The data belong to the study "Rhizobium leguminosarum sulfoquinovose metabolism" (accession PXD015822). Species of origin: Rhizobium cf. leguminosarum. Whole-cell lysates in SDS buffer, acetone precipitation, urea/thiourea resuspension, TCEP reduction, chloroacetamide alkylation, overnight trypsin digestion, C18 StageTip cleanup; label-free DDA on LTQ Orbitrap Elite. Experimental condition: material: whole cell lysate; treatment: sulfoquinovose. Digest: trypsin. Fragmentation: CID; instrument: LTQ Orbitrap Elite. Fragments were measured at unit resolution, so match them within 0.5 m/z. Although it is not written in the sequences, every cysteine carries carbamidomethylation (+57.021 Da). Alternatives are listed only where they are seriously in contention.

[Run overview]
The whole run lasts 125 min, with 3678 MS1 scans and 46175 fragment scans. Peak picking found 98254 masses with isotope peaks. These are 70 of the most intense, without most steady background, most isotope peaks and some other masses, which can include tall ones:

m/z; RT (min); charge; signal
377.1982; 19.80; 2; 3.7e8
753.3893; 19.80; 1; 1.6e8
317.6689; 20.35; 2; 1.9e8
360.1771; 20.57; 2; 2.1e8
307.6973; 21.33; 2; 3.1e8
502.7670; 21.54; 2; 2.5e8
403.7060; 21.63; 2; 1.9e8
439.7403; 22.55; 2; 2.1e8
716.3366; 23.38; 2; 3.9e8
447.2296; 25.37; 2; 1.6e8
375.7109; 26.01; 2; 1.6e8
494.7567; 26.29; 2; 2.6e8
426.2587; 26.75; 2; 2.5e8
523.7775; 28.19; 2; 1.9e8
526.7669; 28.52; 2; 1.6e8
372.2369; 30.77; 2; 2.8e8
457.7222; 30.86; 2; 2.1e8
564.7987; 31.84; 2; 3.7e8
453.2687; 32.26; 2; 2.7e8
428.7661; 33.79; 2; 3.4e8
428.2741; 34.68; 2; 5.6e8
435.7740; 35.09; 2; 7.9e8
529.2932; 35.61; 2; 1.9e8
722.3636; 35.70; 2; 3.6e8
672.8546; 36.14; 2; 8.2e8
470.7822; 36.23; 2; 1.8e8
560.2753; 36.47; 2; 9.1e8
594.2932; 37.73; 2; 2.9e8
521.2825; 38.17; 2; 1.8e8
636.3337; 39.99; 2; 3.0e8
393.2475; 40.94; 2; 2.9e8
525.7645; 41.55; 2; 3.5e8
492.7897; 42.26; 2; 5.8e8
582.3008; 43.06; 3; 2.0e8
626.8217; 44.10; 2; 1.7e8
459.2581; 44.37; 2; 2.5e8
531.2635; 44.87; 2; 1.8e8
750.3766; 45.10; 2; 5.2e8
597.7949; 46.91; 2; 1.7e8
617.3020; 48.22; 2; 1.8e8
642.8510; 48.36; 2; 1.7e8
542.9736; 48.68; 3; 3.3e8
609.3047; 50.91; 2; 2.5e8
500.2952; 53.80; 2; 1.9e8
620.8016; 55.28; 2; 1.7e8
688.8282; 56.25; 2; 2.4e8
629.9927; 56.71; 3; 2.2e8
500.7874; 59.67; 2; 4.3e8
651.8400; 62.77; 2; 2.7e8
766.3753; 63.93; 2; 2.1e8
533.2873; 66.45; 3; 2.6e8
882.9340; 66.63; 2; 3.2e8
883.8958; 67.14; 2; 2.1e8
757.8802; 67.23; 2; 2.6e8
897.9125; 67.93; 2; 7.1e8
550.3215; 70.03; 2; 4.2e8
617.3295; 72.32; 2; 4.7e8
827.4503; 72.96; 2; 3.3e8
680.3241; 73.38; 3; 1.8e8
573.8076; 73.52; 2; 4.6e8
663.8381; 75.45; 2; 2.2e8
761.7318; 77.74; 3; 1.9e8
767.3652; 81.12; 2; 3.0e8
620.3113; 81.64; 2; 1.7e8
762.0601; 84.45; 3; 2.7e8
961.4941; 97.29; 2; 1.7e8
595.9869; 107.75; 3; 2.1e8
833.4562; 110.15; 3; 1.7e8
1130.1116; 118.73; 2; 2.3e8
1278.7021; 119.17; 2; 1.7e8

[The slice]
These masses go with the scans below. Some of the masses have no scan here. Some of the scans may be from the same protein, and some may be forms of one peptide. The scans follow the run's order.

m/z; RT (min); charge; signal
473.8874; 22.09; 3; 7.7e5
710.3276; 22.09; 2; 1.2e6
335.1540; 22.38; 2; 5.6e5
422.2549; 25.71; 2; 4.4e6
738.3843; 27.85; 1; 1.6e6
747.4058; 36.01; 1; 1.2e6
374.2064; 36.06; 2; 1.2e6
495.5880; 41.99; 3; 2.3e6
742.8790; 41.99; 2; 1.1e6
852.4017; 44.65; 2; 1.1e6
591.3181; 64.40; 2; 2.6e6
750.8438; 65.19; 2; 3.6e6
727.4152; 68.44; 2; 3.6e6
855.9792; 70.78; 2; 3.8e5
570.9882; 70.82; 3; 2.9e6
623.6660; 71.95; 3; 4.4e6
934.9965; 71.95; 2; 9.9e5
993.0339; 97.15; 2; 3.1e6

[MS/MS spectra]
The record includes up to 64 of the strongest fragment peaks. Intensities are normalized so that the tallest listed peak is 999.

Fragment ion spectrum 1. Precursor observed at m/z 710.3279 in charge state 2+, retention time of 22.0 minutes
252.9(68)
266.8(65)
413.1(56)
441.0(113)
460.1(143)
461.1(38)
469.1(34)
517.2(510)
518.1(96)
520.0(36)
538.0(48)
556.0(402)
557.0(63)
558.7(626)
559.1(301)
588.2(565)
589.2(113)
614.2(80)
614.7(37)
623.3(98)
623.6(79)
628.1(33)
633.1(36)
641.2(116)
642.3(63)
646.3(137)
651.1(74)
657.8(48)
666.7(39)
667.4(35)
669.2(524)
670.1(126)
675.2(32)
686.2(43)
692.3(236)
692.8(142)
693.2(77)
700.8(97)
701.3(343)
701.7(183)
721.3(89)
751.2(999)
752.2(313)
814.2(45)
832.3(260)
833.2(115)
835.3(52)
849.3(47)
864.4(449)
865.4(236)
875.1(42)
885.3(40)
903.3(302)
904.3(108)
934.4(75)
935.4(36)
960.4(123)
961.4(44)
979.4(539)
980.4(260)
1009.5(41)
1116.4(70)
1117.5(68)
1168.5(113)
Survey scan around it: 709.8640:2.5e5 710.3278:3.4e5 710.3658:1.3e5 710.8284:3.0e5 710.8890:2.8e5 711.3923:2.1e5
Rank 1: SSEHDIYAGPSTR
Estimated confidence: high
Ion assignments: 460.1 [y4]; 517.2 [y5]; 588.2 [y6]; 751.2 [y7]; 864.4 [y8]; 979.4 [y9]; 558.7 [y10^2+]; 666.7 [y12^2+]; 441.0 [b4]; 556.0 [b5]; 669.2 [b6]; 832.3 [b7]; 903.3 [b8]; 960.4 [b9]; 538.0 [b5-H2O]; 651.1 [b6-H2O]; 814.2 [b7-H2O]; 885.3 [b8-H2O]; 413.1 [a4]; 641.2 [a6]; 614.2 [y11-H2O^2+ or b12-H2O^2+]; 623.3 [y11^2+ or b12^2+]; 701.3 [p-H2O^2+]; 461.1 [y4 M+1]; 518.1 [y5 M+1]; 557.0 [b5 M+1]; 589.2 [y6 M+1]; 670.1 [b6 M+1]; 752.2 [y7 M+1]; 833.2 [b7 M+1]; 865.4 [y8 M+1]; 904.3 [b8 M+1]; 980.4 [y9 M+1]

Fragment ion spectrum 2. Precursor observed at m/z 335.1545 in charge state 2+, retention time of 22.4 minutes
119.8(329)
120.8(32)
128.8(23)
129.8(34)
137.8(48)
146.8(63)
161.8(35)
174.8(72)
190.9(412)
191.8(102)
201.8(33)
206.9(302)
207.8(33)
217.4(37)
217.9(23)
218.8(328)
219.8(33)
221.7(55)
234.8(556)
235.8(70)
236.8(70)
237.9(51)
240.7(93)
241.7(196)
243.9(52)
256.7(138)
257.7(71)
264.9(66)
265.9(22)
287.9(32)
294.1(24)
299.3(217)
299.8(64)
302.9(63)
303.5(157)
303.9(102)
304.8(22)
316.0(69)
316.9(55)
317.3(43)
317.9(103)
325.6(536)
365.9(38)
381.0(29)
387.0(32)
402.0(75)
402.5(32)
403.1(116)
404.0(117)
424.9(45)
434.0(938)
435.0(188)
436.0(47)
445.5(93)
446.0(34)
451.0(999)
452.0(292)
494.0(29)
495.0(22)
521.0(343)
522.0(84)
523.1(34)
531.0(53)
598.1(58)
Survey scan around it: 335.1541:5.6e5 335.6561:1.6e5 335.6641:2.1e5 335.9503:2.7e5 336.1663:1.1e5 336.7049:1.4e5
Rank 1: unassigned

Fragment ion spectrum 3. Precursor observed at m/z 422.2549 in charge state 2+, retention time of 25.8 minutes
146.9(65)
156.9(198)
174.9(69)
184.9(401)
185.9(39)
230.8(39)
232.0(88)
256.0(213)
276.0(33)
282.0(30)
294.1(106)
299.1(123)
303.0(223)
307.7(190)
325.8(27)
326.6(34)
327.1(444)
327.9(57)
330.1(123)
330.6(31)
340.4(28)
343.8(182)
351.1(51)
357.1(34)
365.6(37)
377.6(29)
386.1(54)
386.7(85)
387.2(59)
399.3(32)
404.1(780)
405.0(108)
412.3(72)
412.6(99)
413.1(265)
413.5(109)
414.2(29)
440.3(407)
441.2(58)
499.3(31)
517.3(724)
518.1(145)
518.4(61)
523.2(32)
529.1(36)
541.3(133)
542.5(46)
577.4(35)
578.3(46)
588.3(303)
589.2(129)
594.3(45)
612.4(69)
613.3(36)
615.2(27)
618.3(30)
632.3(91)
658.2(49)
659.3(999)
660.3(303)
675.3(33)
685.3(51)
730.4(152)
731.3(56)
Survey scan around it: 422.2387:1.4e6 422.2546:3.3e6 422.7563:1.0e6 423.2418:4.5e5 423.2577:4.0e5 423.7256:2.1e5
Rank 1: IAAAITAGR
Estimated confidence: high
Ion assignments: 232.0 [y2]; 303.0 [y3]; 404.1 [y4]; 517.3 [y5]; 588.3 [y6]; 659.3 [y7]; 330.1 [y7^2+]; 730.4 [y8]; 184.9 [b2]; 256.0 [b3]; 327.1 [b4]; 440.3 [b5]; 541.3 [b6]; 612.4 [b7]; 386.1 [y4-H2O]; 387.2 [y4-NH3]; 499.3 [y5-H2O]; 523.2 [b6-H2O]; 594.3 [b7-H2O]; 299.1 [a4]; 412.3 [a5]; 413.1 [p-H2O^2+]; 405.0 [y4 M+1]; 441.2 [b5 M+1]; 518.1 [y5 M+1]; 589.2 [y6 M+1]; 613.3 [b7 M+1]; 660.3 [y7 M+1]; 731.3 [y8 M+1]

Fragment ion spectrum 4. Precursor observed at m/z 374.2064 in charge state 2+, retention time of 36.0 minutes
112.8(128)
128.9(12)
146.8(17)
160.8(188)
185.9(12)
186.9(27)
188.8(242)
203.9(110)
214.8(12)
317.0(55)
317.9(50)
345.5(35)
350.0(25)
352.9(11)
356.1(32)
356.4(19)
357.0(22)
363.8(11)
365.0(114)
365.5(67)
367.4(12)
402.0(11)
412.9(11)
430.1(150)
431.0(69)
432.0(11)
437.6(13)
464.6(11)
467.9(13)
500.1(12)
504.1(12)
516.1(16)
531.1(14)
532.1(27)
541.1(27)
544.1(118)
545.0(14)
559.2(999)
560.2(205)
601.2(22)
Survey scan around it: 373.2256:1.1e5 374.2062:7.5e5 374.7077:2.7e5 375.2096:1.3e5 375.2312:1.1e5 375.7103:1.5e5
Rank 1: GMELLGK
Estimated confidence: high
Ion assignments: 203.9 [y2]; 317.0 [y3]; 430.1 [y4]; 559.2 [y5]; 345.5 [y6^2+]; 188.8 [b2]; 317.9 [b3]; 431.0 [b4]; 544.1 [b5]; 601.2 [b6]; 186.9 [y2-NH3]; 541.1 [y5-H2O]; 160.8 [a2]; 365.0 [p-H2O^2+]; 432.0 [b4 M+1]; 545.0 [b5 M+1]; 560.2 [y5 M+1]

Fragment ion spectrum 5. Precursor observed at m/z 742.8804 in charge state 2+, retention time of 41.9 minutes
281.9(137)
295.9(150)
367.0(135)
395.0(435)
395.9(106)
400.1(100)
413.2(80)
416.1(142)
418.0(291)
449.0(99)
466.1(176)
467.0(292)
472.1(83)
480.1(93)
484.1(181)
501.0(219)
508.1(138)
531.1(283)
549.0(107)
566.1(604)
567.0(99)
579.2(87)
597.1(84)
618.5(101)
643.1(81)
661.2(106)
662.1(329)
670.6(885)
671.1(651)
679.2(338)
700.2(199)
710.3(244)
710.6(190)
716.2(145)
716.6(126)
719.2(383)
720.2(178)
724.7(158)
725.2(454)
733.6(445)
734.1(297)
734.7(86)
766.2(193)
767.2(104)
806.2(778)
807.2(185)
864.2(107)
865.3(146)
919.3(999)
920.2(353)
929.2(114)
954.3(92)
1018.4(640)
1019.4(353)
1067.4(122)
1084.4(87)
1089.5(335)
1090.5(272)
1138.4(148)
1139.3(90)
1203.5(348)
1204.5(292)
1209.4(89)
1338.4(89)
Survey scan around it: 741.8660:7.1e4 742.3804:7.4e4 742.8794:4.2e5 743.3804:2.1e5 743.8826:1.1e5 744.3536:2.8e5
Rank 1: GSHNAVLSGMLAAEK
Estimated confidence: high
Ion assignments: 418.0 [y4]; 531.1 [y5]; 662.1 [y6]; 719.2 [y7]; 806.2 [y8]; 919.3 [y9]; 1018.4 [y10]; 1089.5 [y11]; 1203.5 [y12]; 670.6 [y13^2+]; 281.9 [b3]; 467.0 [b5]; 566.1 [b6]; 679.2 [b7]; 766.2 [b8]; 954.3 [b10]; 1067.4 [b11]; 1138.4 [b12]; 1209.4 [b13]; 1338.4 [b14]; 400.1 [y4-H2O]; 449.0 [b5-H2O]; 549.0 [b6-NH3]; 661.2 [b7-H2O]; 733.6 [p-H2O^2+]; 567.0 [b6 M+1]; 720.2 [y7 M+1]; 767.2 [b8 M+1]; 807.2 [y8 M+1]; 920.2 [y9 M+1]; 1019.4 [y10 M+1]; 1090.5 [y11 M+1]; 1139.3 [b12 M+1]; 1204.5 [y12 M+1]

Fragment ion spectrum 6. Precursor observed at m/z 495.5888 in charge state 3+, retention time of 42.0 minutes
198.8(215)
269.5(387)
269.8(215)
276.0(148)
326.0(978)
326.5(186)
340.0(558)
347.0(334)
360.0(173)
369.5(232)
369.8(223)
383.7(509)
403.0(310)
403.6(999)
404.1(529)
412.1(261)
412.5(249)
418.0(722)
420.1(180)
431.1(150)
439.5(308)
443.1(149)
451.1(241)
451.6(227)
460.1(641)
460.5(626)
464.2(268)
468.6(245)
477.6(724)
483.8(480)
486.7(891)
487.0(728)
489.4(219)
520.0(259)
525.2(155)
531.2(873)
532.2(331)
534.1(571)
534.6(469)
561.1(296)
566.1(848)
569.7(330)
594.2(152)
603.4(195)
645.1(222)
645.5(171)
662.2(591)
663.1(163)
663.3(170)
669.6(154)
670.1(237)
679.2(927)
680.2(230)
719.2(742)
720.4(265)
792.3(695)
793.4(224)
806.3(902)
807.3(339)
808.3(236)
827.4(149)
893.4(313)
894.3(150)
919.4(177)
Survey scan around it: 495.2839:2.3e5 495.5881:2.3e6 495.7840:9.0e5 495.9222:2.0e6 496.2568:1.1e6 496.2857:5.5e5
The same neutral mass as scan 5, at another charge and at about the same time. Recurring here: scan 5's b6, b7, y4, y5, y6, y7, y8 and y9.
Rank 1: GSHNAVLSGMLAAEK
Estimated confidence: high
Ion assignments: 276.0 [y2]; 347.0 [y3]; 418.0 [y4]; 531.2 [y5]; 662.2 [y6]; 719.2 [y7]; 360.0 [y7^2+]; 806.3 [y8]; 403.6 [y8^2+]; 919.4 [y9]; 460.1 [y9^2+]; 566.1 [b6]; 679.2 [b7]; 340.0 [b7^2+]; 383.7 [b8^2+]; 412.1 [b9^2+]; 477.6 [b10^2+]; 534.1 [b11^2+]; 569.7 [b12^2+]; 669.6 [b14^2+]; 468.6 [b10-H2O^2+]; 525.2 [b11-H2O^2+]; 489.4 [p-H2O^3+]; 532.2 [y5 M+1]; 663.1 [y6 M+1]; 680.2 [b7 M+1]; 720.4 [y7 M+1]; 807.3 [y8 M+1]

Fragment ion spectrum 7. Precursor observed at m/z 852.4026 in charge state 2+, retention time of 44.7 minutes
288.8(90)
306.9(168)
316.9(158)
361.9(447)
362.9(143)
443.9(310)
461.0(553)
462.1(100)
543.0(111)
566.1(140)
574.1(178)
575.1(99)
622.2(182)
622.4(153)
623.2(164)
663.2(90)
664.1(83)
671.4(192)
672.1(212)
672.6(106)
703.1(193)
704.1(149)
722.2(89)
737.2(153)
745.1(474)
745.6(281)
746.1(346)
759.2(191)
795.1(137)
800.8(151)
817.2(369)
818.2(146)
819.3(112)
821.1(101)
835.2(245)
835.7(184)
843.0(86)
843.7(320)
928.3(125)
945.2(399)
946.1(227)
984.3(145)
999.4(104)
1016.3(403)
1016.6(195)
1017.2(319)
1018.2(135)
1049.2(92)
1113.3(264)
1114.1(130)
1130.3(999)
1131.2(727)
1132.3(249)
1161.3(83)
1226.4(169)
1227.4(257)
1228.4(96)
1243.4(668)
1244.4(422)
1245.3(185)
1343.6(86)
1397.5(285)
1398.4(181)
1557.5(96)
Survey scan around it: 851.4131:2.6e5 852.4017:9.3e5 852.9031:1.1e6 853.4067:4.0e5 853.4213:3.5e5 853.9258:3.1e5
Rank 1: DVFVINAQNCVHCK
Estimated confidence: high
Ion assignments: 306.9 [y2]; 443.9 [y3]; 543.0 [y4]; 703.1 [y5]; 817.2 [y6]; 945.2 [y7]; 1016.3 [y8]; 1130.3 [y9]; 1243.4 [y10]; 622.2 [y10^2+]; 745.1 [y12^2+]; 361.9 [b3]; 461.0 [b4]; 574.1 [b5]; 759.2 [b7]; 1161.3 [b10]; 1397.5 [b12]; 1557.5 [b13]; 288.8 [y2-H2O]; 928.3 [y7-NH3]; 1113.3 [y9-NH3]; 1226.4 [y10-NH3]; 984.3 [b9-NH3]; 843.7 [p-H2O^2+]; 362.9 [b3 M+1]; 462.1 [b4 M+1]; 818.2 [y6 M+1]; 946.1 [y7 M+1]; 1114.1 [y9-NH3 M+1]; 1131.2 [y9 M+1]; 1244.4 [y10 M+1]; 1398.4 [b12 M+1]

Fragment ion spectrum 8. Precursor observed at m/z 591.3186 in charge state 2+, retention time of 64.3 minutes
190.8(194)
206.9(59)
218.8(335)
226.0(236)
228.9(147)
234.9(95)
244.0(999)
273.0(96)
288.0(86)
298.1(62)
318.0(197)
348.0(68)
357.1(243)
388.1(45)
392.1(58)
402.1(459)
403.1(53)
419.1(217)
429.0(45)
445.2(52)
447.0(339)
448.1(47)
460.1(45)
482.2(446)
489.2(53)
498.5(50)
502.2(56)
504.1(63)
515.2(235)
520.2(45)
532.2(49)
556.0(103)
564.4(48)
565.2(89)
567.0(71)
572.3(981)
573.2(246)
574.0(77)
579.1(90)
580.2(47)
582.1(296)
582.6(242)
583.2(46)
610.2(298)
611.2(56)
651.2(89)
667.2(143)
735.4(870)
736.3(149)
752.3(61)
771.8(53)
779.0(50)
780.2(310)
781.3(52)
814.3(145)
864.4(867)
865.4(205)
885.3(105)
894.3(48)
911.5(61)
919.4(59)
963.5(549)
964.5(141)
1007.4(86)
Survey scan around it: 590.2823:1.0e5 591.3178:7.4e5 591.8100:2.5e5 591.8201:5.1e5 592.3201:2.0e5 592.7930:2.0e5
Rank 1: AFVEYGINLR
Estimated confidence: high
Ion assignments: 288.0 [y2]; 402.1 [y3]; 515.2 [y4]; 572.3 [y5]; 735.4 [y6]; 864.4 [y7]; 963.5 [y8]; 482.2 [y8^2+]; 556.0 [y9^2+]; 218.8 [b2]; 318.0 [b3]; 447.0 [b4]; 610.2 [b5]; 667.2 [b6]; 780.2 [b7]; 894.3 [b8]; 1007.4 [b9]; 429.0 [b4-H2O]; 419.1 [a4]; 752.3 [a7]; 403.1 [y3 M+1]; 448.1 [b4 M+1]; 573.2 [y5 M+1]; 611.2 [b5 M+1]; 736.3 [y6 M+1]; 781.3 [b7 M+1]; 865.4 [y7 M+1]; 964.5 [y8 M+1]

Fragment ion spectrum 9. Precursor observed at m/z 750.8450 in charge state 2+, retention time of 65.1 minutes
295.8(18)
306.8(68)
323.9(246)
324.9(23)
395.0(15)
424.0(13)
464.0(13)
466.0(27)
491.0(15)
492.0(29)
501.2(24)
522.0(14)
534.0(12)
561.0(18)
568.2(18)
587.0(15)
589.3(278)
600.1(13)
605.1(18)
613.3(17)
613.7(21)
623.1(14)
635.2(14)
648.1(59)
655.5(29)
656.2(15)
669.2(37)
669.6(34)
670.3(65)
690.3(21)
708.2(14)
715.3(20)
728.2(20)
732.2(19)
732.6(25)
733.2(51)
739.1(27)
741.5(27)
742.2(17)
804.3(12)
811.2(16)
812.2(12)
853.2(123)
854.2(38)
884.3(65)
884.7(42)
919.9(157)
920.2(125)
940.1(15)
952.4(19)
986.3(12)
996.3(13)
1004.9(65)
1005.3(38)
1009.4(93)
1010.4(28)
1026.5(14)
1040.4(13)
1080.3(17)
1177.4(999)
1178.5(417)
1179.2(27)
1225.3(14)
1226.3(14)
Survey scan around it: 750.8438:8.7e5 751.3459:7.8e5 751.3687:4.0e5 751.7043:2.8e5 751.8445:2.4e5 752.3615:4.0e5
Rank 1: YCPAGVYEWVEK
Estimated confidence: high
Ion assignments: 690.3 [y5]; 853.2 [y6]; 1009.4 [y8]; 1177.4 [y10]; 589.3 [y10^2+]; 669.2 [y11^2+]; 323.9 [b2]; 492.0 [b4]; 648.1 [b6]; 854.2 [y6 M+1]; 1010.4 [y8 M+1]; 1178.5 [y10 M+1]

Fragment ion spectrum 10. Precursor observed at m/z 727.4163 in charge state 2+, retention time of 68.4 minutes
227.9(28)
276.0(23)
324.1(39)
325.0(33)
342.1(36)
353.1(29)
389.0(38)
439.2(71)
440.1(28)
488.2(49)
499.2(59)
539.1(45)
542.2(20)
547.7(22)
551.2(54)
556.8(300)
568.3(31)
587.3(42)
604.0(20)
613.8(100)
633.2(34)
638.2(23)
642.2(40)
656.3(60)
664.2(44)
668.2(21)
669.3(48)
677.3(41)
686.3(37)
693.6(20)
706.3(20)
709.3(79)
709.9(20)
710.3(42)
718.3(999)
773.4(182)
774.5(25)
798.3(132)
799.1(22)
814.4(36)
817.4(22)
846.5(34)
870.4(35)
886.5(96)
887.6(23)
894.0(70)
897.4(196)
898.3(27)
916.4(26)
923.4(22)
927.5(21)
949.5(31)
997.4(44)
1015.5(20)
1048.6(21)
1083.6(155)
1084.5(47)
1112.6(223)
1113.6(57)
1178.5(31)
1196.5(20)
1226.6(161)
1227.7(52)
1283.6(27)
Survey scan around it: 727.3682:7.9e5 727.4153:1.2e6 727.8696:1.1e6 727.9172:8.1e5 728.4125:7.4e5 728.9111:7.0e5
Rank 1: QVNPELSVVVLEK
Estimated confidence: high
Ion assignments: 276.0 [y2]; 389.0 [y3]; 488.2 [y4]; 587.3 [y5]; 686.3 [y6]; 773.4 [y7]; 886.5 [y8]; 1015.5 [y9]; 1112.6 [y10]; 556.8 [y10^2+]; 1226.6 [y11]; 613.8 [y11^2+]; 342.1 [b3]; 439.2 [b4]; 568.3 [b5]; 669.3 [y6-NH3]; 324.1 [b3-H2O]; 551.2 [b5-NH3]; 664.2 [b6-NH3]; 949.5 [b9-NH3]; 1048.6 [b10-NH3]; 718.3 [p-H2O^2+]; 440.1 [b4 M+1]; 774.5 [y7 M+1]; 887.6 [y8 M+1]; 1113.6 [y10 M+1]; 1227.7 [y11 M+1]

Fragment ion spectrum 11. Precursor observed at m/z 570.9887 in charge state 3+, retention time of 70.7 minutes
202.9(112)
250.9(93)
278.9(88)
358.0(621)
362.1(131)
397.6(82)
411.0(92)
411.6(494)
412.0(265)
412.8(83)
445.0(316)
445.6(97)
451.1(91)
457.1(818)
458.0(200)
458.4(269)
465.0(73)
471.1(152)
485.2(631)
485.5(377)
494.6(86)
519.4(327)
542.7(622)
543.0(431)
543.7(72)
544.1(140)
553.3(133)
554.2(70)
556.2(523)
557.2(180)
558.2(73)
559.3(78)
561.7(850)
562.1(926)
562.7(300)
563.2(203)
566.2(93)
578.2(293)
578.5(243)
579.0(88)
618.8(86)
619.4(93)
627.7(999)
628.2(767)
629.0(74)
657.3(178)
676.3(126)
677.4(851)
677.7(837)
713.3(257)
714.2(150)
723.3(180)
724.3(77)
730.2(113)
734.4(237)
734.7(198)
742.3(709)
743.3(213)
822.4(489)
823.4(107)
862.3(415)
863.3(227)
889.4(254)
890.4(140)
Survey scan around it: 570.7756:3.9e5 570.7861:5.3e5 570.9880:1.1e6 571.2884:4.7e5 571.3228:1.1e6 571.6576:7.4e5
Rank 1: IGRPVAEVFDAVVNPK
Estimated confidence: high
Ion assignments: 358.0 [y3]; 457.1 [y4]; 556.2 [y5]; 742.3 [y7]; 889.4 [y8]; 445.0 [y8^2+]; 494.6 [y9^2+]; 559.3 [y10^2+]; 723.3 [b7]; 362.1 [b7^2+]; 822.4 [b8]; 411.6 [b8^2+]; 485.2 [b9^2+]; 542.7 [b10^2+]; 578.2 [b11^2+]; 627.7 [b12^2+]; 677.4 [b13^2+]; 734.4 [b14^2+]; 618.8 [b12-H2O^2+]; 458.0 [y4 M+1]; 557.2 [y5 M+1]; 743.3 [y7 M+1]; 823.4 [b8 M+1]; 890.4 [y8 M+1]

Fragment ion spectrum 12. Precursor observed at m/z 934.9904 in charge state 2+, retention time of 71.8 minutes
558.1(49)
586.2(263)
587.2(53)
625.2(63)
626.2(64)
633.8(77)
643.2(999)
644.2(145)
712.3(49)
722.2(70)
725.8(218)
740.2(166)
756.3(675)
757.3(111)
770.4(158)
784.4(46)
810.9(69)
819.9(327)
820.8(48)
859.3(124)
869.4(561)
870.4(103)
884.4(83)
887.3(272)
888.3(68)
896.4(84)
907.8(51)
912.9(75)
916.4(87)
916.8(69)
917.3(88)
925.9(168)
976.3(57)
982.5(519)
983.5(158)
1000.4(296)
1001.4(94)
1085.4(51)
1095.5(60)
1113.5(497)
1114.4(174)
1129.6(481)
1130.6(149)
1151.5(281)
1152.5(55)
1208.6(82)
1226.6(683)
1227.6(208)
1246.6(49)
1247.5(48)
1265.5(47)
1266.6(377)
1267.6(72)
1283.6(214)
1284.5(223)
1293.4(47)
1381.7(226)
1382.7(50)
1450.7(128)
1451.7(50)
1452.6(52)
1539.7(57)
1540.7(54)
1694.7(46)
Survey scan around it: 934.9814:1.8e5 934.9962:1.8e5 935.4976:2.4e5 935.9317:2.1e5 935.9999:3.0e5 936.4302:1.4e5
Rank 1: TEVSADHFLLLGPAGSVR
Estimated confidence: fairly high
Ion assignments: 586.2 [y6]; 643.2 [y7]; 756.3 [y8]; 869.4 [y9]; 982.5 [y10]; 1129.6 [y11]; 1266.6 [y12]; 633.8 [y12^2+]; 1381.7 [y13]; 1452.6 [y14]; 1539.7 [y15]; 770.4 [y15^2+]; 819.9 [y16^2+]; 884.4 [y17^2+]; 740.2 [b7]; 887.3 [b8]; 1000.4 [b9]; 1113.5 [b10]; 1226.6 [b11]; 1283.6 [b12]; 1451.7 [b14]; 1694.7 [b17]; 625.2 [y7-H2O]; 626.2 [y7-NH3]; 810.9 [y16-H2O^2+]; 722.2 [b7-H2O]; 1095.5 [b10-H2O]; 1208.6 [b11-H2O]; 1265.5 [b12-H2O]; 712.3 [a7]; 859.3 [a8]; 1085.4 [a10]; 925.9 [p-H2O^2+]; 587.2 [y6 M+1]; 644.2 [y7 M+1]; 757.3 [y8 M+1]; 870.4 [y9 M+1]; 888.3 [b8 M+1]; 983.5 [y10 M+1]; 1001.4 [b9 M+1]; 1114.4 [b10 M+1]; 1130.6 [y11 M+1]; 1227.6 [b11 M+1]; 1267.6 [y12 M+1]; 1382.7 [y13 M+1]; 1540.7 [y15 M+1]

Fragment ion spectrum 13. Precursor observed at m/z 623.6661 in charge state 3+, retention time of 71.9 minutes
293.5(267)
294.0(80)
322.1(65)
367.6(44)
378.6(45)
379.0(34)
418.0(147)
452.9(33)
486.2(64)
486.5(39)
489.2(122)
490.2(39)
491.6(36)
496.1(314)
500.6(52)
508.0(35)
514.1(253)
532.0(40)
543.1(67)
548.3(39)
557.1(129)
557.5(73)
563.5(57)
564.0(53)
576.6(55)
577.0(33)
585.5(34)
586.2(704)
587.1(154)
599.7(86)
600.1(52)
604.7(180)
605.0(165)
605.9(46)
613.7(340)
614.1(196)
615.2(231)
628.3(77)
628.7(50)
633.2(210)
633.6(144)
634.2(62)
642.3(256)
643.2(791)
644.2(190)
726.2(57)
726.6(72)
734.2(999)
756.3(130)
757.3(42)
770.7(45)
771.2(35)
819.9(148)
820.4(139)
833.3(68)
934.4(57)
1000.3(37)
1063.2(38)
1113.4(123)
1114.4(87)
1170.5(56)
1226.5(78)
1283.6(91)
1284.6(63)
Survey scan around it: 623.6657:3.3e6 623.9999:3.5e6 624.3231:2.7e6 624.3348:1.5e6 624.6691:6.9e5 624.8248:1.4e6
Same neutral mass as scan 12, in a different charge state and at about the same time. Recurring here: that scan's b9, b10, b11, b12, y6, y7, y8 and y16^2+.
Rank 1: TEVSADHFLLLGPAGSVR
Estimated confidence: high
Ion assignments: 418.0 [y4]; 489.2 [y5]; 586.2 [y6]; 293.5 [y6^2+]; 643.2 [y7]; 322.1 [y7^2+]; 756.3 [y8]; 378.6 [y8^2+]; 514.1 [y15^3+]; 819.9 [y16^2+]; 1000.3 [b9]; 500.6 [b9^2+]; 1113.4 [b10]; 557.1 [b10^2+]; 1226.5 [b11]; 613.7 [b11^2+]; 1283.6 [b12]; 642.3 [b12^2+]; 726.2 [b14^2+]; 604.7 [b11-H2O^2+]; 633.2 [b12-H2O^2+]; 490.2 [y5 M+1]; 587.1 [y6 M+1]; 644.2 [y7 M+1]; 757.3 [y8 M+1]; 1114.4 [b10 M+1]; 1284.6 [b12 M+1]

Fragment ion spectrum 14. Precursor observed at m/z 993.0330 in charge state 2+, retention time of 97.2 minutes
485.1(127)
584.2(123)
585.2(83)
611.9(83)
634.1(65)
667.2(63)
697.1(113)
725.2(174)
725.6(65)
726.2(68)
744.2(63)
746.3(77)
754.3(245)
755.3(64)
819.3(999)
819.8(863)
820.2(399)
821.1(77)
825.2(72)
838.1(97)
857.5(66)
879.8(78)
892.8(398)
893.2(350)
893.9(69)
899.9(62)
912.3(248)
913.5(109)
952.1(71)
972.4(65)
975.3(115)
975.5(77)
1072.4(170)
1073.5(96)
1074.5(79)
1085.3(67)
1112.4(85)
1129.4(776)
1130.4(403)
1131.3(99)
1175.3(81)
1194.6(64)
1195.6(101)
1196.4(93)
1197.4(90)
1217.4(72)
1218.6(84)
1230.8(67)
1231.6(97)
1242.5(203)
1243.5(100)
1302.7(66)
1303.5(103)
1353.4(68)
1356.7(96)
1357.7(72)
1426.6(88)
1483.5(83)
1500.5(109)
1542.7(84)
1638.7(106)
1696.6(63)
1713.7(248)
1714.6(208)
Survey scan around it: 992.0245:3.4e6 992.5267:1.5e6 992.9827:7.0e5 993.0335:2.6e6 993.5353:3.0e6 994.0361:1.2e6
Rank 1: LSFPGGALIGCSAGLVNVPR
Estimated confidence: high
Ion assignments: 485.1 [y4]; 584.2 [y5]; 697.1 [y6]; 754.3 [y7]; 825.2 [y8]; 912.3 [y9]; 1072.4 [y10]; 1129.4 [y11]; 1242.5 [y12]; 1426.6 [y14]; 1483.5 [y15]; 819.3 [y17^2+]; 892.8 [y18^2+]; 1231.6 [b13]; 1713.7 [b18]; 1112.4 [y11-NH3]; 725.2 [b8-H2O]; 1696.6 [b18-NH3]; 755.3 [y7 M+1]; 913.5 [y9 M+1]; 1073.5 [y10 M+1]; 1130.4 [y11 M+1]; 1243.5 [y12 M+1]; 1714.6 [b18 M+1]

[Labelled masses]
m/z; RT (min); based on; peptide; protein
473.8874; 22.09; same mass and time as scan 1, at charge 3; SSEHDIYAGPSTR; Electron transfer flavoprotein-ubiquinone oxidoreductase (A0A7Y2W510)
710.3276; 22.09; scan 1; SSEHDIYAGPSTR; Electron transfer flavoprotein-ubiquinone oxidoreductase (A0A7Y2W510)
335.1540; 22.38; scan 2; unassigned; -
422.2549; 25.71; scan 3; IAAAITAGR; Electron transfer flavoprotein-ubiquinone oxidoreductase (A0A7Y2W510)
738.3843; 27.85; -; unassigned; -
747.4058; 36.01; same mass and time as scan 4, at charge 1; GMELLGK; Electron transfer flavoprotein-ubiquinone oxidoreductase (A0A7Y2W510)
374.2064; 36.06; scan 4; GMELLGK; Electron transfer flavoprotein-ubiquinone oxidoreductase (A0A7Y2W510)
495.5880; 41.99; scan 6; GSHNAVLSGMLAAEK; Electron transfer flavoprotein-ubiquinone oxidoreductase (A0A7Y2W510)
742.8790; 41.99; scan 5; GSHNAVLSGMLAAEK; Electron transfer flavoprotein-ubiquinone oxidoreductase (A0A7Y2W510)
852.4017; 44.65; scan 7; DVFVINAQNCVHCK; Electron transfer flavoprotein-ubiquinone oxidoreductase (A0A7Y2W510)
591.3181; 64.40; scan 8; AFVEYGINLR; Uncharacterized protein YndB with AHSA1/START domain (A0AAE2MP62)
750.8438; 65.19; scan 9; YCPAGVYEWVEK; Electron transfer flavoprotein-ubiquinone oxidoreductase (A0A7Y2W510)
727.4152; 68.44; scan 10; QVNPELSVVVLEK; Electron transfer flavoprotein-ubiquinone oxidoreductase (A0A7Y2W510)
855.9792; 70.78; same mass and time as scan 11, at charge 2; IGRPVAEVFDAVVNPK; Uncharacterized protein YndB with AHSA1/START domain (A0AAE2MP62)
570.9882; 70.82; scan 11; IGRPVAEVFDAVVNPK; Uncharacterized protein YndB with AHSA1/START domain (A0AAE2MP62)
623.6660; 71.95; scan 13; TEVSADHFLLLGPAGSVR; Electron transfer flavoprotein-ubiquinone oxidoreductase (A0A7Y2W510)
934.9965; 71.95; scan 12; TEVSADHFLLLGPAGSVR; Electron transfer flavoprotein-ubiquinone oxidoreductase (A0A7Y2W510)
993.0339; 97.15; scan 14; LSFPGGALIGCSAGLVNVPR; Electron transfer flavoprotein-ubiquinone oxidoreductase (A0A7Y2W510)

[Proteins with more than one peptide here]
- Scans 1, 3, 4, 5, 6, 7, 9, 10, 12, 13 and 14: 9 peptides of Electron transfer flavoprotein-ubiquinone oxidoreductase (HLI17_10095, A0A7Y2W510, Rhizobium laguerreae). These scans cover residues 35-47, 83-100, 178-184, 319-338, 341-364, 486-510 and 514-527 of its 554 residues.
- Scans 8 and 11: 2 peptides of Uncharacterized protein YndB with AHSA1/START domain (GGE16_005021, A0AAE2MP62, Rhizobium leguminosarum). These scans cover residues 11-26 and 133-142 of its 160 residues.